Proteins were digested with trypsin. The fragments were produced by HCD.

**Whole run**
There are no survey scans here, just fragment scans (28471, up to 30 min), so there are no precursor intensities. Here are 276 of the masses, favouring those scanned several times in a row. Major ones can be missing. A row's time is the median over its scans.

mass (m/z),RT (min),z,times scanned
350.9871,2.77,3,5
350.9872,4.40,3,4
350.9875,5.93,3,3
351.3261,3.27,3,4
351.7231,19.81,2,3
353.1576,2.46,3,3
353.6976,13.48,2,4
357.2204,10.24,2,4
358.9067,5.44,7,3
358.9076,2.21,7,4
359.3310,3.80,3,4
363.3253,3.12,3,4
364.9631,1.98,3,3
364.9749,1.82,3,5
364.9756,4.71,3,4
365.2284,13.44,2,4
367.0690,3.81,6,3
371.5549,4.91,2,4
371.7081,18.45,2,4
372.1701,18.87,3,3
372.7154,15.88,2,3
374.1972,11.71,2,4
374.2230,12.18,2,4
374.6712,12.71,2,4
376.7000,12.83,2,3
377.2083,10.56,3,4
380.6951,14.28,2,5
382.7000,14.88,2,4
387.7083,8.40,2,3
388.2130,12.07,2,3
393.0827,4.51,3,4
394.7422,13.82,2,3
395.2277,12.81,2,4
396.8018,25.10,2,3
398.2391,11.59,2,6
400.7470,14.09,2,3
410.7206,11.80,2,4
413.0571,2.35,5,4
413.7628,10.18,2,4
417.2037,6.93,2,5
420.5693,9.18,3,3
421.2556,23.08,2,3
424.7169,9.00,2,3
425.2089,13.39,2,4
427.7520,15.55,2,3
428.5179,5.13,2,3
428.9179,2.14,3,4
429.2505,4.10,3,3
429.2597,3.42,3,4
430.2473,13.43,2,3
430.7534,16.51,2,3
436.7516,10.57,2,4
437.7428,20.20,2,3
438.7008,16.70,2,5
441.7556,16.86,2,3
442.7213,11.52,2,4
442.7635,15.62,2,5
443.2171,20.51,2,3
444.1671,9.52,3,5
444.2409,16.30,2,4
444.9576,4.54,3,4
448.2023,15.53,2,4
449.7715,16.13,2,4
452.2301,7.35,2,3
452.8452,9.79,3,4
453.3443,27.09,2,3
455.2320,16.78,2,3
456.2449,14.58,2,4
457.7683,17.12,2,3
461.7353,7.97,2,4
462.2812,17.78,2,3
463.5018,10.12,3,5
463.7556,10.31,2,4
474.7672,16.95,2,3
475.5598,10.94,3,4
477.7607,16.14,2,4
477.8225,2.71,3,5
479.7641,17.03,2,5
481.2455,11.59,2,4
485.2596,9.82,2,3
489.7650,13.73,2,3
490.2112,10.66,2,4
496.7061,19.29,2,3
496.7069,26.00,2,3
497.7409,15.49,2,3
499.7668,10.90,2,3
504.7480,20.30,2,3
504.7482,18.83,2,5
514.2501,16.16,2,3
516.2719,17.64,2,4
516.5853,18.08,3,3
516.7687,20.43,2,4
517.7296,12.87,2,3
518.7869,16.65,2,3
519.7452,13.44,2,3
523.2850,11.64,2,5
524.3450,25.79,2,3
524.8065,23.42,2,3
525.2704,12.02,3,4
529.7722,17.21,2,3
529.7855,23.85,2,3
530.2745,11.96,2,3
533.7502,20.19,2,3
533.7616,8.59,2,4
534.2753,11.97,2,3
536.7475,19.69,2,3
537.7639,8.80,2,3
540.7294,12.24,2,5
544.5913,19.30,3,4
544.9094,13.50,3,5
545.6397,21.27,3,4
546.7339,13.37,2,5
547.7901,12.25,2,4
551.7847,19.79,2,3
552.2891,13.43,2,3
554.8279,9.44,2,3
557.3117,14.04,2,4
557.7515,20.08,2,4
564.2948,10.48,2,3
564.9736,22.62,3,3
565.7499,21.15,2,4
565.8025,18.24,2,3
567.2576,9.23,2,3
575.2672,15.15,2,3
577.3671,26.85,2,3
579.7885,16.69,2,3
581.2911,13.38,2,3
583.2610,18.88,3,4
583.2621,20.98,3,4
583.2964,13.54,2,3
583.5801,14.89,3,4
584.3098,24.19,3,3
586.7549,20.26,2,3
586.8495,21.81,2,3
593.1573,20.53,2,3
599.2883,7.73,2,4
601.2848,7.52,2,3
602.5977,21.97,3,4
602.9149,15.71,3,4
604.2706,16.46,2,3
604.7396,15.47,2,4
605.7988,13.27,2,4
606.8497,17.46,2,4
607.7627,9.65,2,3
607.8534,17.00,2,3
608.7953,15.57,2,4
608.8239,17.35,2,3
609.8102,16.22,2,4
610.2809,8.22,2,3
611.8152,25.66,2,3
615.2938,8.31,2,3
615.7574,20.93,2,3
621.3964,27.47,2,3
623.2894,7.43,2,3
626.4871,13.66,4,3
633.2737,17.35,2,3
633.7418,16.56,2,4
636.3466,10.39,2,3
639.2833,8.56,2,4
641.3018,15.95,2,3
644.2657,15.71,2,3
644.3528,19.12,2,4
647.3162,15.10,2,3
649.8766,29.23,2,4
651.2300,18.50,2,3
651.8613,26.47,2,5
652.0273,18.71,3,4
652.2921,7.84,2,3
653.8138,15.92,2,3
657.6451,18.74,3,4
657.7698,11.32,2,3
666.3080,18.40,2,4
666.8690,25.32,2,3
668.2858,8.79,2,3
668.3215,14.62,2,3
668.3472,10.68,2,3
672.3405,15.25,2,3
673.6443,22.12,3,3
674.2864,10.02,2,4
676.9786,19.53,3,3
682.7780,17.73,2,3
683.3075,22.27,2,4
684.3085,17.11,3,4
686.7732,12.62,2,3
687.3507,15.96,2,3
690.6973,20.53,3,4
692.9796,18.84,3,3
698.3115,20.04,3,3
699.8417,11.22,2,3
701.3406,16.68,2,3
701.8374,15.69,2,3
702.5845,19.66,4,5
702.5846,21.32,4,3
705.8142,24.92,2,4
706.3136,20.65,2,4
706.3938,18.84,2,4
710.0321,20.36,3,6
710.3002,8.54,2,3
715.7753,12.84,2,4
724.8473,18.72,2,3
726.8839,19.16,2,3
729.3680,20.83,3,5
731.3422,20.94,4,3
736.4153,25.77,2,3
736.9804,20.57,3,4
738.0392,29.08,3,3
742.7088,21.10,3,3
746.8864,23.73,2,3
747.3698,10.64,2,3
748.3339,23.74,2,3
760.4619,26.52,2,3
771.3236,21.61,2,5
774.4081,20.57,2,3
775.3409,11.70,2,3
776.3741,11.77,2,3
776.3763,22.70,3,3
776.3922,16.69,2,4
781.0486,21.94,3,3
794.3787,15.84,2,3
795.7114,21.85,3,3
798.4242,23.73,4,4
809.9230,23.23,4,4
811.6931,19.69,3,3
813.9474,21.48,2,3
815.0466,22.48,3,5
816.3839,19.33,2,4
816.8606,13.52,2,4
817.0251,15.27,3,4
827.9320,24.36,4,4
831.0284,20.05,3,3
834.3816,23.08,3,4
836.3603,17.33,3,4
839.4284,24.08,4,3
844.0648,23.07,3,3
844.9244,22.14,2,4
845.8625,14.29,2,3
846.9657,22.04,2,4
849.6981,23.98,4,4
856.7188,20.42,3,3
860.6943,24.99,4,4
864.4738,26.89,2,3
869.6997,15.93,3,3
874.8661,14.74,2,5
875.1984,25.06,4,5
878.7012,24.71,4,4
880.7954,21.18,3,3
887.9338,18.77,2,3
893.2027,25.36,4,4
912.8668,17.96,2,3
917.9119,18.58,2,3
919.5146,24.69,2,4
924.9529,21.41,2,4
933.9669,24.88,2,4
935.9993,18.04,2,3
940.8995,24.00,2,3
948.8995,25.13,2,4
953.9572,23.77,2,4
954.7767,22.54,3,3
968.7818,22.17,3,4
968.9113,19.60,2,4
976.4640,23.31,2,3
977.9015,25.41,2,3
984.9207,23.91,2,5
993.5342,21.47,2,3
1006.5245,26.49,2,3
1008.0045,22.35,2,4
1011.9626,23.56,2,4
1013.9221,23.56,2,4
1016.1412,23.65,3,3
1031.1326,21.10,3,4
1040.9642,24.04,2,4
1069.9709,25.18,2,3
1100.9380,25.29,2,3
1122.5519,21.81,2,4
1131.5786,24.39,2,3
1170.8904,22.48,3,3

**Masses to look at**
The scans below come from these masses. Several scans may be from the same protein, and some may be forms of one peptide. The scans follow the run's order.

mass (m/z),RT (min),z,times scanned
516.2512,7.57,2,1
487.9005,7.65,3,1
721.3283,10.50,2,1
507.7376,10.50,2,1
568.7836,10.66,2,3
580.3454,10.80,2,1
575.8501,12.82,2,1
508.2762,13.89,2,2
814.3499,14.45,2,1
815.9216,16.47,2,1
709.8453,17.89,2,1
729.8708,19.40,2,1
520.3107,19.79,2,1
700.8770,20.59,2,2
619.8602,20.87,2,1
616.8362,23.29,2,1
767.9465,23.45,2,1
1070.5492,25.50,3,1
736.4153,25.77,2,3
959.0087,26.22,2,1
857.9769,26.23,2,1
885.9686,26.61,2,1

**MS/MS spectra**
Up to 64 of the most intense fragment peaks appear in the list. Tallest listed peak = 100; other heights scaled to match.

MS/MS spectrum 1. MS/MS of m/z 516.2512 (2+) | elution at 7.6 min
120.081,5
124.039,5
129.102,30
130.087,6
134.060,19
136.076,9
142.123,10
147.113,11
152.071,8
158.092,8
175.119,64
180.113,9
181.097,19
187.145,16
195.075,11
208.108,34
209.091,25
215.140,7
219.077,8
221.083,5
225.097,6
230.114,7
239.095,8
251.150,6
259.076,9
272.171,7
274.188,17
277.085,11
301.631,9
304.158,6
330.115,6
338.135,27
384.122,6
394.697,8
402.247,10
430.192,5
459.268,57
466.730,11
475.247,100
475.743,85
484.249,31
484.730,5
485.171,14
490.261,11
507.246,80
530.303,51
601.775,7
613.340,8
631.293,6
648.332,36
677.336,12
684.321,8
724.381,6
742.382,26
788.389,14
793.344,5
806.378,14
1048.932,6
Candidate sequences: {"QPEM(+15.99)AGQVR": 0.99}
Fragment matches: 507.246: precursor-H2O²⁺ | 175.119: y1 | 459.268: y4 | 530.303: y5 | 208.108: b2-H2O | 484.249: precursor-CH4SO²⁺ | 338.135: b3-NH3 | 742.382: y7-CH4SO | 209.091: b2-NH3 | 274.188: y2 | 485.171: b4-NH3 | 806.378: y7 | 677.336: y6 | 277.085: internal EM(+15.99) | 402.247: y3 | 259.076: internal EM(+15.99)-H2O | 394.697: y7-H2O²⁺ | 613.340: y6-CH4SO | 158.092: y1-NH3

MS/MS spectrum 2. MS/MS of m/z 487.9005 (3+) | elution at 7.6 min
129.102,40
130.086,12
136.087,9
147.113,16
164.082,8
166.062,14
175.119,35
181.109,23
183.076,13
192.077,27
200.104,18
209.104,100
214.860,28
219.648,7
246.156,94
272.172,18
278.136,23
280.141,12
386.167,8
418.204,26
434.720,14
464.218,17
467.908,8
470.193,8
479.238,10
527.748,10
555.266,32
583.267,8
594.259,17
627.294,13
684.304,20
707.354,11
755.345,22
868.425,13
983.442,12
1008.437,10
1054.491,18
Candidate sequences: {"AHAQADLAEHGDAR": 0.99}
Fragment matches: 209.104: b2 | 246.156: y2 | 175.119: y1 | 555.266: y5 | 418.204: y4 | 181.109: a2 | 278.136: y5²⁺ | 755.345: y7 | 684.304: y6 | 200.104: internal AQ | 1054.491: y10 | 594.259: b6 | 464.218: y13³⁺ | 434.720: y8²⁺ | 627.294: y12²⁺ | 868.425: y8 | 983.442: y9 | 280.141: b3 | 707.354: b7 | 527.748: y10²⁺ | 479.238: b5 | 583.267: y11-NH3²⁺ | 386.167: internal AQAD

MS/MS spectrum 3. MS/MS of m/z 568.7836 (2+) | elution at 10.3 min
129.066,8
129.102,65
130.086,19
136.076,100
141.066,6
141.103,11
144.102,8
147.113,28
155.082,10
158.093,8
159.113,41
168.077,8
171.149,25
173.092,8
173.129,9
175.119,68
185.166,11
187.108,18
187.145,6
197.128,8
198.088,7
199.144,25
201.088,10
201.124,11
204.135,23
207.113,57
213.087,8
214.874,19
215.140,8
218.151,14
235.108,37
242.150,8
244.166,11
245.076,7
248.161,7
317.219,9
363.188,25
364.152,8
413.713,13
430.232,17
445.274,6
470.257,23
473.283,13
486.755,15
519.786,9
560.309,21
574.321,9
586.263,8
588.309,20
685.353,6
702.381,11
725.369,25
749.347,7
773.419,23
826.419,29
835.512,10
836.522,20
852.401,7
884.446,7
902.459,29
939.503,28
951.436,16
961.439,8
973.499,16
Candidate sequences: {"YAEAQEQIGK": 0.99}
Fragment matches: 136.076: imm. Y | 129.102: y1-H2O | 207.113: a2 | 235.108: b2 | 902.459: y8 | 147.113: y1 | 204.135: y2 | 773.419: y7 | 130.086: y1-NH3 | 187.108: y2-NH3 | 973.499: y9 | 702.381: y6 | 574.321: y5 | 317.219: y3 | 364.152: b3 | 884.446: y8-H2O | 445.274: y4 | 685.353: y6-NH3
Likely also present: VVLTHDVAQR/2 at m/z 569.32, with 175.119: y1 | 199.144: b2 | 473.283: y4 | 588.309: y5 | 725.369: y6 | 826.419: y7 | 939.503: y8

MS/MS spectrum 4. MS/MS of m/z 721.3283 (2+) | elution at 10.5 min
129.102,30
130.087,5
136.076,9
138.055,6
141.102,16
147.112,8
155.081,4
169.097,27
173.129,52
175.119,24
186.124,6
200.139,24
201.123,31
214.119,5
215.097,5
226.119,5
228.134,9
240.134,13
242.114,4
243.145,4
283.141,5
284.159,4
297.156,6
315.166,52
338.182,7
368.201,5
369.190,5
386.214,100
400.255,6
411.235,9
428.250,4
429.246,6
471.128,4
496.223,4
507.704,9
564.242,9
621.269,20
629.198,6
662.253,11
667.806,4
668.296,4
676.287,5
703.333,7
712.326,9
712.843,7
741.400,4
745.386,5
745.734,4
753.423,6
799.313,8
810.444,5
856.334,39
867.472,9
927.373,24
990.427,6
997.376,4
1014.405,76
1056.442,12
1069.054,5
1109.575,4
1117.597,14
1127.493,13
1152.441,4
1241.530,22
Candidate sequences: {"TVNISAGHC[+58.0055]DPNR": 0.90}
Fragment matches: 386.214: y3 | 1014.405: y9 | 173.129: a2 | 315.166: b3 | 856.334: y7 | 201.123: b2 | 927.373: y8 | 200.139: internal NI-CO | 175.119: y1 | 1241.530: y11 | 621.269: y11²⁺ | 1127.493: y10 | 1056.442: b10 | 662.253: y5 | 712.326: precursor-H2O²⁺ | 564.242: y10²⁺ | 228.134: internal NI | 507.704: y9²⁺ | 799.313: y6 | 400.255: a4 | 186.124: internal VN-CO | 297.156: b3-H2O | 369.190: y3-NH3 | 368.201: y3-H2O | 214.119: internal VN | 471.128: internal GHC[+58.0055]D | 428.250: b4 | 997.376: y9-NH3

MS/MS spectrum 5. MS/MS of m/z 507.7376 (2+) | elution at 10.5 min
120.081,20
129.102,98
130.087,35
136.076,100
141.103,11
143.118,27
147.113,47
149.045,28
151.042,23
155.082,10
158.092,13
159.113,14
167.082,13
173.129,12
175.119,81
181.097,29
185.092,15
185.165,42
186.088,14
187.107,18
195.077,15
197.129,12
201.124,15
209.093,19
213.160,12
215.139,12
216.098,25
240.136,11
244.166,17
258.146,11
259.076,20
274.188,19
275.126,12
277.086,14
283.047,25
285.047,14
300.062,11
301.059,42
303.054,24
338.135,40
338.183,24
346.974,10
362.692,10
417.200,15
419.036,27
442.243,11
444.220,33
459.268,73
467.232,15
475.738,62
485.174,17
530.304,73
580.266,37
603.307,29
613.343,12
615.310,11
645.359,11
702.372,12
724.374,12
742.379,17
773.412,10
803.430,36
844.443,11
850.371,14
Compared with scan 1, this peptide measures about 17.03 Da lighter. The peaks in common include scan 1's y1, y2, y4 and y5.
Candidate sequences: {"(-17.03)-QPEM(+15.99)AGQVR": 0.99}
Fragment matches: 175.119: y1 | 459.268: y4 | 530.304: y5 | 475.738: precursor-CH4SO²⁺ | 338.135: b3 | 181.097: a2 | 274.188: y2 | 209.093: b2 | 485.174: b4 | 158.092: y1-NH3 | 613.343: y6-CH4SO | 442.243: y4-NH3

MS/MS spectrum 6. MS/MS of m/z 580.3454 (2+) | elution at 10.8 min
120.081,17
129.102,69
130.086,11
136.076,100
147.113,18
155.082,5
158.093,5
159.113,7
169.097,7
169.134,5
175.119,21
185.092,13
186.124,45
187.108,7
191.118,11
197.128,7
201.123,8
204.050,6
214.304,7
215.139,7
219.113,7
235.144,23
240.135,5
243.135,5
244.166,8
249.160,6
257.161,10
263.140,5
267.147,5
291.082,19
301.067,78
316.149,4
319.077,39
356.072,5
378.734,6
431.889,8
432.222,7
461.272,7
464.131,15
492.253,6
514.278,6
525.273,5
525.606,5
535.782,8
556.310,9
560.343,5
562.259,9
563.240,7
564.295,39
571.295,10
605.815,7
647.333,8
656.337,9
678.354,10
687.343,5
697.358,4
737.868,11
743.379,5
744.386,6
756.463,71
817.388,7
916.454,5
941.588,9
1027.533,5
Candidate sequences: {"FAGKPVVASGVK": 0.90}
Fragment matches: 756.463: y8 | 129.102: y1-H2O | 147.113: y1 | 120.081: imm. F | 130.086: y1-NH3 | 191.118: a2 | 941.588: y10 | 219.113: b2 | 461.272: y5 | 378.734: y8²⁺ | 560.343: y6

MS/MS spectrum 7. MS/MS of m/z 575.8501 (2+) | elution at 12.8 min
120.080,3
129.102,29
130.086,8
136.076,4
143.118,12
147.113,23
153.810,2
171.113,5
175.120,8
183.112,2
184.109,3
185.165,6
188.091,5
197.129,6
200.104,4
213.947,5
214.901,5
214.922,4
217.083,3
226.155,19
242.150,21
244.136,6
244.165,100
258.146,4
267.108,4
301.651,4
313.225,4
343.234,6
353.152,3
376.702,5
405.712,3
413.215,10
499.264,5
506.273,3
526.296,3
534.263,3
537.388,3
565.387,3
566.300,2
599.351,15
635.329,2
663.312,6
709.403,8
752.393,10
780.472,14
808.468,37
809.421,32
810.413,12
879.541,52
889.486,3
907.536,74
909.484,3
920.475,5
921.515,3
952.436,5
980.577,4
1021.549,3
Candidate sequences: {"AVGDRPLVVPK": 0.95}
Fragment matches: 244.165: y2 | 907.536: b9 | 879.541: a9 | 808.468: b8 | 129.102: y1-H2O | 147.113: y1 | 226.155: y2-H2O | 780.472: a8 | 143.118: a2 | 130.086: y1-NH3 | 709.403: b7 | 343.234: y3 | 197.129: internal VP | 171.113: b2 | 499.264: b5

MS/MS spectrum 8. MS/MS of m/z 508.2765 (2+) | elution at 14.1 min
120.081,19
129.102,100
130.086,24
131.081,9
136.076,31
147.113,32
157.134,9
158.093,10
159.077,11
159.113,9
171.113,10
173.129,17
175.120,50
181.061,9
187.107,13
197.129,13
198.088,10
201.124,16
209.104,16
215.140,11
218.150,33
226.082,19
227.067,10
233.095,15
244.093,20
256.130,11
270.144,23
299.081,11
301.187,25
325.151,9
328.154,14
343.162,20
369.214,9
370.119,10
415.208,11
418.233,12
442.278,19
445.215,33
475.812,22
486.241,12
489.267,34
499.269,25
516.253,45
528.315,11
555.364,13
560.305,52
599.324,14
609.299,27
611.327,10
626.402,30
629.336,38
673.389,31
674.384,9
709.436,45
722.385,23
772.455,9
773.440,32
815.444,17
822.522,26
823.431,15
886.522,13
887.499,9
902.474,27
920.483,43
Candidate sequences: {"QDVLAAAEAK": 0.99}
Fragment matches: 129.102: y1-H2O | 560.305: y6 | 489.267: y5 | 218.150: y2 | 147.113: y1 | 673.389: y7 | 499.269: precursor-H2O²⁺ | 130.086: y1-NH3 | 244.093: b2 | 343.162: b3 | 226.082: b2-H2O | 201.124: y2-NH3 | 418.233: y4 | 227.067: b2-NH3 | 772.455: y8 | 325.151: b3-H2O

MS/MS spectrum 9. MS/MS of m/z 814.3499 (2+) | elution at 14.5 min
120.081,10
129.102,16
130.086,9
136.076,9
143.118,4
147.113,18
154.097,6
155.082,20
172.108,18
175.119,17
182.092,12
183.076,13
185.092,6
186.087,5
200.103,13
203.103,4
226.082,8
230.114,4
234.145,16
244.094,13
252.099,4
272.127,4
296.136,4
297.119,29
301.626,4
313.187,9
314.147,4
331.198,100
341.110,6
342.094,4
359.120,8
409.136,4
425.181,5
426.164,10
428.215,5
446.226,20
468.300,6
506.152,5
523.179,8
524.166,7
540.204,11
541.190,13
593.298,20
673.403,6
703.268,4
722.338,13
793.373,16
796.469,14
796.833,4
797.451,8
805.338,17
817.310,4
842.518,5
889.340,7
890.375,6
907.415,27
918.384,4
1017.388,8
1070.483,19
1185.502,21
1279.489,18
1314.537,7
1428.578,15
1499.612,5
Candidate sequences: {"QANEDYNAEFDPSK": 0.99}
Fragment matches: 331.198: y3 | 297.119: b3-NH3 | 907.415: y8 | 1185.502: y10 | 593.298: y5 | 446.226: y4 | 1070.483: y9 | 1279.489: b11-H2O | 147.113: y1 | 172.108: a2 | 805.338: precursor-H2O²⁺ | 793.373: y7 | 129.102: y1-H2O | 234.145: y2 | 1428.578: y12 | 722.338: y6 | 244.094: internal NE | 183.076: b2-NH3 | 541.190: b5-NH3 | 200.103: b2 | 182.092: b2-H2O | 540.204: b5-H2O | 120.081: imm. F | 426.164: b4-NH3 | 136.076: imm. Y | 313.187: y3-H2O | 130.086: y1-NH3 | 359.120: internal NED | 1017.388: b9-H2O | 226.082: internal NE-H2O | 889.340: b8-NH3 | 1314.537: y11 | 341.110: internal NED-H2O | 890.375: y8-NH3 | 185.092: internal PS | 425.181: b4-H2O | 1499.612: y13 | 428.215: y4-H2O | 186.087: internal AN | 314.147: b3 | 296.136: b3-H2O | 703.268: b6-H2O | 817.310: b7-H2O

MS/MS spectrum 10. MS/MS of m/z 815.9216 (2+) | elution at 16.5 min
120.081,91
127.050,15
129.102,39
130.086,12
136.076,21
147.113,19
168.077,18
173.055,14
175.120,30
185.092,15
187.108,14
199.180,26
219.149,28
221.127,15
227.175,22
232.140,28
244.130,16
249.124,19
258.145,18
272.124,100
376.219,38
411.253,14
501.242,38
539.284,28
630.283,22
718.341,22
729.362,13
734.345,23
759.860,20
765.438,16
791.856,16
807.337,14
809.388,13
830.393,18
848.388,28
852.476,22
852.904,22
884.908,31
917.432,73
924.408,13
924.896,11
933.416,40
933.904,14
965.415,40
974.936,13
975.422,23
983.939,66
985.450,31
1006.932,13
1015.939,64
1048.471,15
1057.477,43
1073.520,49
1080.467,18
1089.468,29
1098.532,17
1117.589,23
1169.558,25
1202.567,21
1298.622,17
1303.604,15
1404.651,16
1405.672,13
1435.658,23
Candidate sequences: {"LLTTEGVSTVEGPDGR": 0.99}
Fragment matches: 917.432: y9 | 1073.520: y11 | 501.242: y5 | 175.120: y1 | 232.140: y2 | 199.180: a2 | 227.175: b2 | 630.283: y6 | 1202.567: y12 | 830.393: y8 | 244.130: internal GVS | 1404.651: y14 | 1303.604: y13

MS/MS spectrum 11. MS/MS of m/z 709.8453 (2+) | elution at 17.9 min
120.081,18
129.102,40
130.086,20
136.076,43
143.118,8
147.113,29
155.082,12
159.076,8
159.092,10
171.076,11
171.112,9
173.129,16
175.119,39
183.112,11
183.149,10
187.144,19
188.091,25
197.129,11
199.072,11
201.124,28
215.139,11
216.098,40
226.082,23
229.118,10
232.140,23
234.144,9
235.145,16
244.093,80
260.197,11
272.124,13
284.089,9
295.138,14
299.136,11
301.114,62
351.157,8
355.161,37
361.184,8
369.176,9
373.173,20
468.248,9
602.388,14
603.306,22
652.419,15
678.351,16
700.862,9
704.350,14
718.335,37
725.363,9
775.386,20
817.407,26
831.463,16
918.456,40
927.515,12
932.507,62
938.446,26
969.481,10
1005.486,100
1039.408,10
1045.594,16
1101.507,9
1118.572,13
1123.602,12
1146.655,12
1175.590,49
Candidate sequences: {"NEGLSTVDELEGR": 0.99}
Fragment matches: 1005.486: y9 | 244.093: b2 | 301.114: b3 | 1175.590: y11 | 216.098: a2 | 918.456: y8 | 175.119: y1 | 718.335: y6 | 201.124: internal LS | 817.407: y7 | 226.082: b2-H2O | 232.140: y2 | 603.306: y5 | 173.129: internal LS-CO | 1118.572: y10 | 183.112: internal LS-H2O | 284.089: b3-NH3 | 171.112: internal GL | 361.184: y3 | 143.118: internal GL-CO | 351.157: y6-NH3²⁺
Likely also present: GDVTITNDGATILK/2 at m/z 709.38, with 147.113: y1 | 260.197: y2 | 272.124: b3 | 373.173: b4 | 602.388: y6 | 831.463: y8 | 932.507: y9 | 1045.594: y10

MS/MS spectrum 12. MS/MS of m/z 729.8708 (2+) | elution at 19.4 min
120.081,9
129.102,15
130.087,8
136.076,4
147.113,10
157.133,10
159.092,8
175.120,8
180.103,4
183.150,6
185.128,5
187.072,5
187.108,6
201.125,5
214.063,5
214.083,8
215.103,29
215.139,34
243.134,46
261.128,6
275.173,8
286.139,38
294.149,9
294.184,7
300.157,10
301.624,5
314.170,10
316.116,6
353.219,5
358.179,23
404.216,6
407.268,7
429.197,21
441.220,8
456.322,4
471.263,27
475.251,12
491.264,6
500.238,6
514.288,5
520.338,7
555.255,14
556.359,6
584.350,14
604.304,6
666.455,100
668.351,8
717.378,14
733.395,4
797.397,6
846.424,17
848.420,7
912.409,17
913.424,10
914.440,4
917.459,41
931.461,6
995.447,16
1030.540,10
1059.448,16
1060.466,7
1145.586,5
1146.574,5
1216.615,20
Candidate sequences: {"LEADIAELEAEGAK": 0.50, "LEADLAELEAEGAK": 0.50}
The sequence fits with Ile and with Leu.
Fragment matches (best match): 243.134: b2 | 917.459: y9 | 215.139: a2 | 429.197: b4 | 1216.615: y12 | 846.424: y8 | 129.102: y1-H2O | 717.378: y7 | 475.251: y5 | 300.157: internal ADI | 314.170: b3 | 147.113: y1 | 1030.540: y10 | 275.173: y3 | 130.087: y1-NH3 | 604.304: y6 | 404.216: y4 | 316.116: internal EAD | 201.125: y2-NH3 | 1145.586: y11
Likely also present: VDALM(+15.99)DEINFM(+15.99)K/2 at m/z 729.34, with 215.103: b2 | 286.139: b3 | 294.149: y2 | 441.220: y3 | 912.409: y7 | 1059.448: y8

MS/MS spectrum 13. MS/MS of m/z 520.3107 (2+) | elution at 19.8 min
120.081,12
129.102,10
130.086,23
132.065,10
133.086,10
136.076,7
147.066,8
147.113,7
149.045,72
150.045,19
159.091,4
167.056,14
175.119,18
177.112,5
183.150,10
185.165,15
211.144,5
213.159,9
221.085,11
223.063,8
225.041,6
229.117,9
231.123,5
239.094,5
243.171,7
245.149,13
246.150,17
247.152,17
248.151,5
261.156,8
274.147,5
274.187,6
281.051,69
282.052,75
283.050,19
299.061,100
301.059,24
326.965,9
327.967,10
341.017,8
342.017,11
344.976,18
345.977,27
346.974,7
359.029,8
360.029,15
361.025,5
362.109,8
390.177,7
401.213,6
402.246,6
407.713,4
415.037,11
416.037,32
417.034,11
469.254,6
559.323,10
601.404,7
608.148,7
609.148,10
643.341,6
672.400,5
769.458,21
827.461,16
Candidate sequences: {"LVALLEPER": 0.40, "none of these": 0.60}
Fragment matches: 175.119: y1 | 827.461: y7 | 185.165: a2 | 213.159: b2 | 643.341: y5 | 401.213: y3

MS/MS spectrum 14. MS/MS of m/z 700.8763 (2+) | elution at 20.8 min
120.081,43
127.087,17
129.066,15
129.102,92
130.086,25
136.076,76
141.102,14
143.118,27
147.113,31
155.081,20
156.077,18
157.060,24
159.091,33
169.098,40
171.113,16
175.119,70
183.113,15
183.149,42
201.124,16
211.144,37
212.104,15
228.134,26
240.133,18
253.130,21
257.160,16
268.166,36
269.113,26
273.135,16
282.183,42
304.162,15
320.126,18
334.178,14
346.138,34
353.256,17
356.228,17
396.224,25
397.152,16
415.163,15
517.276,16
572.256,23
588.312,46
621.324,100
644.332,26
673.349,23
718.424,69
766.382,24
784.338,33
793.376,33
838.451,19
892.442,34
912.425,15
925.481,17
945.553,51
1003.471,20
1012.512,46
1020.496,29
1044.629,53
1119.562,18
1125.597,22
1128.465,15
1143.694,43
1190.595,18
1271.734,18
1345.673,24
Candidate sequences: {"LPAVQVGDPFTEK": 0.99}
Fragment matches: 621.324: y5 | 129.102: y1-H2O | 120.081: imm. F | 183.149: a2 | 282.183: b3 | 211.144: b2 | 268.166: internal PAV | 892.442: y8 | 793.376: y7 | 147.113: y1 | 1020.496: y9 | 644.332: y12²⁺ | 396.224: internal PAVQ | 130.086: y1-NH3 | 1125.597: b11 | 1003.471: y9-NH3 | 1119.562: y10 | 1190.595: y11
Likely also present: NWRDPDQTDGPGLGYLSSHIANVER/4 at m/z 700.09, with 175.119: y1 | 304.162: y2 | 517.276: y4 | 572.256: b4 | 588.312: y5 | 784.338: b6 | 838.451: y7 | 925.481: y8 | 1012.512: y9 | 1128.465: b9

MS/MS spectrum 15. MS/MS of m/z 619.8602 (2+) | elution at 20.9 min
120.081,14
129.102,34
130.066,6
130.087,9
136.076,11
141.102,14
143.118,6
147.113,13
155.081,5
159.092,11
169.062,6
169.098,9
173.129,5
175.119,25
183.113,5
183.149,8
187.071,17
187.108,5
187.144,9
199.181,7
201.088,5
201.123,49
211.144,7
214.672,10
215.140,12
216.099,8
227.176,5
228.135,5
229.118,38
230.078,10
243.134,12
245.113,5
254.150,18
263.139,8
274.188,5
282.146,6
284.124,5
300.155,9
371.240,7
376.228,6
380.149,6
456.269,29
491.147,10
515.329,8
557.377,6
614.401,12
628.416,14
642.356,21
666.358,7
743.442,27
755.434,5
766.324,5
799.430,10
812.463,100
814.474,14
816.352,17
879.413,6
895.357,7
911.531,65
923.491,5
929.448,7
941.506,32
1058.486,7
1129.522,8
Candidate sequences: {"DIVPADAGVIIR": 0.99}
Fragment matches: 911.531: y9 | 201.123: a2 | 229.118: b2 | 456.269: y9²⁺ | 743.442: y7 | 175.119: y1 | 628.416: y6 | 814.474: y8 | 557.377: y5 | 228.135: internal AGV | 284.124: internal PAD

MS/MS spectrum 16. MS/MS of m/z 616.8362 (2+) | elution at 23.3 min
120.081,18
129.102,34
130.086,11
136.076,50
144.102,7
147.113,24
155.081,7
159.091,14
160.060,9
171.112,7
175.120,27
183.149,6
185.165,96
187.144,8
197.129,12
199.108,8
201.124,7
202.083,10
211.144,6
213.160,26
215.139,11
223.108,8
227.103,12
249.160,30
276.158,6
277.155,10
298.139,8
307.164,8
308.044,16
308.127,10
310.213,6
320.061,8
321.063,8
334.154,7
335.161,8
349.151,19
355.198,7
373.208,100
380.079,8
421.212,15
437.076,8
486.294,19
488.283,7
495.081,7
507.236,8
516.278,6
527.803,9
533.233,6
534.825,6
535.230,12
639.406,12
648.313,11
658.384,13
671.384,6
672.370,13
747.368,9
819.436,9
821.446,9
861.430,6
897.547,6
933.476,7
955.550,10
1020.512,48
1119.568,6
Candidate sequences: {"LVSNFWLPEK": 0.99}
Fragment matches: 373.208: y3 | 185.165: a2 | 1020.512: y8 | 129.102: y1-H2O | 213.160: b2 | 147.113: y1 | 349.151: internal SNF | 486.294: y4 | 120.081: imm. F | 159.091: imm. W | 672.370: y5 | 535.230: internal SNFW | 227.103: internal PE | 130.086: y1-NH3 | 202.083: internal SN | 819.436: y6 | 747.368: b6 | 199.108: internal PE-CO | 355.198: y3-H2O | 334.154: internal FW | 933.476: y7 | 276.158: y2 | 211.144: internal LP | 183.149: internal LP-CO | 1119.568: y9

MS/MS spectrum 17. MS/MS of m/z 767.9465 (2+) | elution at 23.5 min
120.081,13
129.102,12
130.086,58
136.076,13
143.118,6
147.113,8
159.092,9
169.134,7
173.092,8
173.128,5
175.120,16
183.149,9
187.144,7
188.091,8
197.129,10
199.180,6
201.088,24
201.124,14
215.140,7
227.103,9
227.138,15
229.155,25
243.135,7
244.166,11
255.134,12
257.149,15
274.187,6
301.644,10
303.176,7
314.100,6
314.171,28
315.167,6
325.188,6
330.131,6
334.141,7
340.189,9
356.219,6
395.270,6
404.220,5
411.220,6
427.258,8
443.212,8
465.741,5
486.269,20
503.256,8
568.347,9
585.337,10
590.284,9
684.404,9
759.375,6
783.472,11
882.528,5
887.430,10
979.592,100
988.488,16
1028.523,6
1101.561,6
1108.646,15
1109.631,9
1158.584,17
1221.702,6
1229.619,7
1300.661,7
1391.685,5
Candidate sequences: {"AEILEPVVVVPDRV": 0.99}
Fragment matches: 979.592: y9 | 314.171: b3 | 201.088: b2 | 486.269: y4 | 1108.646: y10 | 783.472: y7 | 585.337: y5 | 340.189: internal LEP | 684.404: y6 | 173.092: a2 | 427.258: b4 | 274.187: y2 | 356.219: internal EIL | 1221.702: y11 | 411.220: internal VVPD | 882.528: y8

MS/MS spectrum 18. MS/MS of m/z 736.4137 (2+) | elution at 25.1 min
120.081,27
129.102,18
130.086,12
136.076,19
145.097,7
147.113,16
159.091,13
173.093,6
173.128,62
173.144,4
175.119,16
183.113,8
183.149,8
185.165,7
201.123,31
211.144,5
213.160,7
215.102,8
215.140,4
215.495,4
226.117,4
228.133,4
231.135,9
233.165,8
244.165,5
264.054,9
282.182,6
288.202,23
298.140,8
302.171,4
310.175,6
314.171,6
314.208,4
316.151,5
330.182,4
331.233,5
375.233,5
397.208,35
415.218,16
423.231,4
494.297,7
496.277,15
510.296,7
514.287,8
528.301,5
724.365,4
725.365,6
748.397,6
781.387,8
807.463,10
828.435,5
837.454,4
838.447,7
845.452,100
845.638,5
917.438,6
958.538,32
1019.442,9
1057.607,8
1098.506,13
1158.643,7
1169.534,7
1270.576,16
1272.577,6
Candidate sequences: {"VDVTVIPPFTDIR": 0.75, "VDVTVIPPFTDLR": 0.20}
The sequence fits with Ile and with Leu.
Fragment matches (best match): 845.452: y7 | 173.128: internal VT-CO | 397.208: b4-H2O | 958.538: y8 | 201.123: internal VT | 120.081: imm. F | 288.202: y2 | 415.218: b4 | 175.119: y1 | 496.277: b5-H2O | 1057.607: y9 | 514.287: b5 | 298.140: internal DVT-H2O | 183.113: internal VT-H2O | 215.102: b2 | 183.149: internal IP-CO | 1158.643: y10 | 213.160: internal VI | 185.165: internal VI-CO | 748.397: y6 | 314.171: b3 | 316.151: internal DVT | 211.144: internal IP | 423.231: y7²⁺ | 314.208: internal TVI

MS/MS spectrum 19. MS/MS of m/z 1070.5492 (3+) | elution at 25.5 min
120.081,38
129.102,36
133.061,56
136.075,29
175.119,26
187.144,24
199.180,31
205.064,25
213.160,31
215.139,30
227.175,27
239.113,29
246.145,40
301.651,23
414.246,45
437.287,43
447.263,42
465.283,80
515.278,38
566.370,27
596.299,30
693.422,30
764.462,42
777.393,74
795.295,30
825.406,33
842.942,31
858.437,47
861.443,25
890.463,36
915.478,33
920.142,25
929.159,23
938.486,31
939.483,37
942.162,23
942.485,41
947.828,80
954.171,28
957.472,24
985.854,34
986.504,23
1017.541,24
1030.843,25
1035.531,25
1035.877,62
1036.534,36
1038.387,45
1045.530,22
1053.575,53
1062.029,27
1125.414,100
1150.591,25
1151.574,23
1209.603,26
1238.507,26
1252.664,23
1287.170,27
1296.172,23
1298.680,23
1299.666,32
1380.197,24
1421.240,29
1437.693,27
Candidate sequences: {"LLATTGYTTLDPGFVNTASTSSAITYIDGEK via the M+2 peak": 0.55, "none of these": 0.45}
Fragment matches: 120.081: imm. F | 939.483: y8 M+1 | 129.102: y1-H2O | 825.406: y7 | 938.486: y8 | 199.180: a2 | 136.075: imm. Y | 227.175: b2 | 1150.591: b11

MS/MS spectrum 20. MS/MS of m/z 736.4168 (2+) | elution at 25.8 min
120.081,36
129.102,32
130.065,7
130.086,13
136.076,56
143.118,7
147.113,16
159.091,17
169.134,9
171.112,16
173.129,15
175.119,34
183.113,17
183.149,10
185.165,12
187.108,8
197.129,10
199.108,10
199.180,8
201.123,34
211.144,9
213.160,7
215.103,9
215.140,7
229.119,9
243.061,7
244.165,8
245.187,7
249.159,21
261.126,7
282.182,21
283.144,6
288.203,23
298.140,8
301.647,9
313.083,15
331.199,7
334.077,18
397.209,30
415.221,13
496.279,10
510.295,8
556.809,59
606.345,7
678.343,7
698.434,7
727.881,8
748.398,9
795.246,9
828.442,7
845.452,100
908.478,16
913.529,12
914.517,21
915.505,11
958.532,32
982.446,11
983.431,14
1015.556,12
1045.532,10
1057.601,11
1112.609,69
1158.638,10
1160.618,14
Candidate sequences: {"VDVTVIPPFTDIR": 0.70, "VDVTVIPPFTDLR": 0.20}
The sequence fits with Ile and with Leu.
Fragment matches (best match): 845.452: y7 | 120.081: imm. F | 175.119: y1 | 958.532: y8 | 397.209: b4-H2O | 288.203: y2 | 415.221: b4 | 1057.601: y9 | 496.279: b5-H2O | 215.103: b2 | 748.398: y6 | 187.108: a2

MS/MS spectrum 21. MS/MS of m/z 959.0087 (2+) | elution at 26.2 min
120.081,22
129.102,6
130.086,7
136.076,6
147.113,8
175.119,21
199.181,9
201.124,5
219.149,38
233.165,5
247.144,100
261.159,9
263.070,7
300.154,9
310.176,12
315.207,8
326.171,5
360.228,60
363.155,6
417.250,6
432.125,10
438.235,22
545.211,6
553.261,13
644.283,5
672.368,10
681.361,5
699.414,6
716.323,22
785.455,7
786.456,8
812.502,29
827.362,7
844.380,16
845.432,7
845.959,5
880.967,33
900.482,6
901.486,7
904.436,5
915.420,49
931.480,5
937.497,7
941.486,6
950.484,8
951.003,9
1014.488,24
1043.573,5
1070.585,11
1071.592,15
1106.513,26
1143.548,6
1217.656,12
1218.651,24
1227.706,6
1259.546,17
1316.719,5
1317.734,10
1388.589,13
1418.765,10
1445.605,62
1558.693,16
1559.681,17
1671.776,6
Candidate sequences: {"LADAGATVFGLDLPASIER via the M+1 peak": 0.90}
Fragment matches: 1218.651: y11 M+1 | 120.081: imm. F | 175.119: y1 | 1071.592: y10 M+1 | 1217.656: y11 | 1070.585: y10 | 672.368: y6 | 300.154: b3 | 786.456: y7 M+1 | 785.455: y7 | 901.486: y8 M+1 | 900.482: y8 | 417.250: y3 | 681.361: b8-H2O | 1316.719: y12

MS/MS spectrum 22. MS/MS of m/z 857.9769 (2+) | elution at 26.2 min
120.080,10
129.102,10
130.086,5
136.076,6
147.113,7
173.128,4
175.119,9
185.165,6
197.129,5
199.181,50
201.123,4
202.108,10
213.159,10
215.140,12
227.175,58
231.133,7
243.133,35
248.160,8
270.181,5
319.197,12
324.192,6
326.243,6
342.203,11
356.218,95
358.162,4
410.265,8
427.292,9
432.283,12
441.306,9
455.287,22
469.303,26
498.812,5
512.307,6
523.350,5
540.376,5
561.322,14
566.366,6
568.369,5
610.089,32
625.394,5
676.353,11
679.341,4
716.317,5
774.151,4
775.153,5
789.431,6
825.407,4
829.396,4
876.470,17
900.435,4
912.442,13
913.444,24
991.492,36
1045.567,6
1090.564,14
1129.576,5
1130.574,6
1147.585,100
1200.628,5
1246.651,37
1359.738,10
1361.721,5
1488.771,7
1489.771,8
Candidate sequences: {"ILELVGVDSLDELATK": 0.99}
Fragment matches: 1147.585: y11 | 356.218: b3 | 227.175: b2 | 199.181: a2 | 1246.651: y12 | 991.492: y9 | 243.133: internal LE | 469.303: b4 | 455.287: internal LELV | 876.470: y8 | 1090.564: y10 | 561.322: y5 | 432.283: y4 | 319.197: y3 | 215.140: internal LE-CO | 342.203: internal ELV | 676.353: y6 | 1359.738: y13 | 129.102: y1-H2O | 213.159: internal LV | 441.306: a4 | 248.160: y2 | 1489.771: y14 M+1 | 147.113: y1 | 1488.771: y14 | 231.133: y2-NH3 | 185.165: internal LV-CO | 324.192: internal ELV-H2O | 789.431: y7 | 1130.574: y11-H2O M+1 | 568.369: b5 | 130.086: y1-NH3 | 625.394: b6 | 1129.576: y11-H2O | 270.181: internal LVG | 540.376: a5 | 173.128: internal SL-CO | 358.162: internal LDE | 201.123: internal SL

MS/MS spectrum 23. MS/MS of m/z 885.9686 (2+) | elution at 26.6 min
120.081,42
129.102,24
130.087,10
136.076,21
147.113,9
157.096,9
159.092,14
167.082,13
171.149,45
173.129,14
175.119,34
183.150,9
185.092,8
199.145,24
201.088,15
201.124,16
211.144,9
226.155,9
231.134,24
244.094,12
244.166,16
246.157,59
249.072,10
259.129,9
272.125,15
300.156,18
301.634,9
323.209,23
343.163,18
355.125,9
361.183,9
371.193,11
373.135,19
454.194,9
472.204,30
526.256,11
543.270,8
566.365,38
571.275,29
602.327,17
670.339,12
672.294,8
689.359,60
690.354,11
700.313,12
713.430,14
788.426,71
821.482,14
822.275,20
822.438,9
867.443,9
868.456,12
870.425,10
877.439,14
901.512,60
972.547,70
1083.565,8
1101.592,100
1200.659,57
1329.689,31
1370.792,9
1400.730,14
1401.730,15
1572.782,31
Candidate sequences: {"VVGDAEVEAIVSQLDAR": 0.99}
Fragment matches: 1101.592: y10 | 788.426: y7 | 972.547: y9 | 901.512: y8 | 689.359: y6 | 246.157: y2 | 1200.659: y11 | 171.149: a2 | 175.119: y1 | 1572.782: y15 | 571.275: b6 | 129.102: internal VG-CO | 199.145: b2 | 373.135: internal GDAE | 343.163: internal VGDA | 300.156: internal AEV | 602.327: y5 | 1401.730: y13 M+1 | 272.125: internal VGD | 201.088: internal AE | 1400.730: y13 | 670.339: b7 | 244.094: internal GDA | 371.193: b4 | 870.425: b9 | 361.183: y3 | 157.096: internal VG

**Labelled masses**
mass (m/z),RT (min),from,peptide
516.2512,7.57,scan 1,QPEM(+15.99)AGQVR
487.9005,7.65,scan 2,AHAQADLAEHGDAR
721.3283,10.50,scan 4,TVNISAGHC[+58.0055]DPNR
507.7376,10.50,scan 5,(-17.03)-QPEM(+15.99)AGQVR
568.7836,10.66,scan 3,YAEAQEQIGK
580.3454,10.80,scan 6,FAGKPVVASGVK
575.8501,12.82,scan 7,AVGDRPLVVPK
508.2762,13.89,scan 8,QDVLAAAEAK
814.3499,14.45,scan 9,QANEDYNAEFDPSK
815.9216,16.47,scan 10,LLTTEGVSTVEGPDGR
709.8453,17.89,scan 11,NEGLSTVDELEGR
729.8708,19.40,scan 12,LEADIAELEAEGAK (I or L uncertain)
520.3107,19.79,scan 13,LVALLEPER (only a guess)
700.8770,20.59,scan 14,LPAVQVGDPFTEK
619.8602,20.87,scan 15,DIVPADAGVIIR
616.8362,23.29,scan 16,LVSNFWLPEK
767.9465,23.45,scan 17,AEILEPVVVVPDRV
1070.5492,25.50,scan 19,LLATTGYTTLDPGFVNTASTSSAITYIDGEK via the M+2 peak (uncertain)
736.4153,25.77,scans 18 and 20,VDVTVIPPFTDIR (I or L uncertain)
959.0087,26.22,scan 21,LADAGATVFGLDLPASIER via the M+1 peak
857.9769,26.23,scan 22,ILELVGVDSLDELATK
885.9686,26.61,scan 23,VVGDAEVEAIVSQLDAR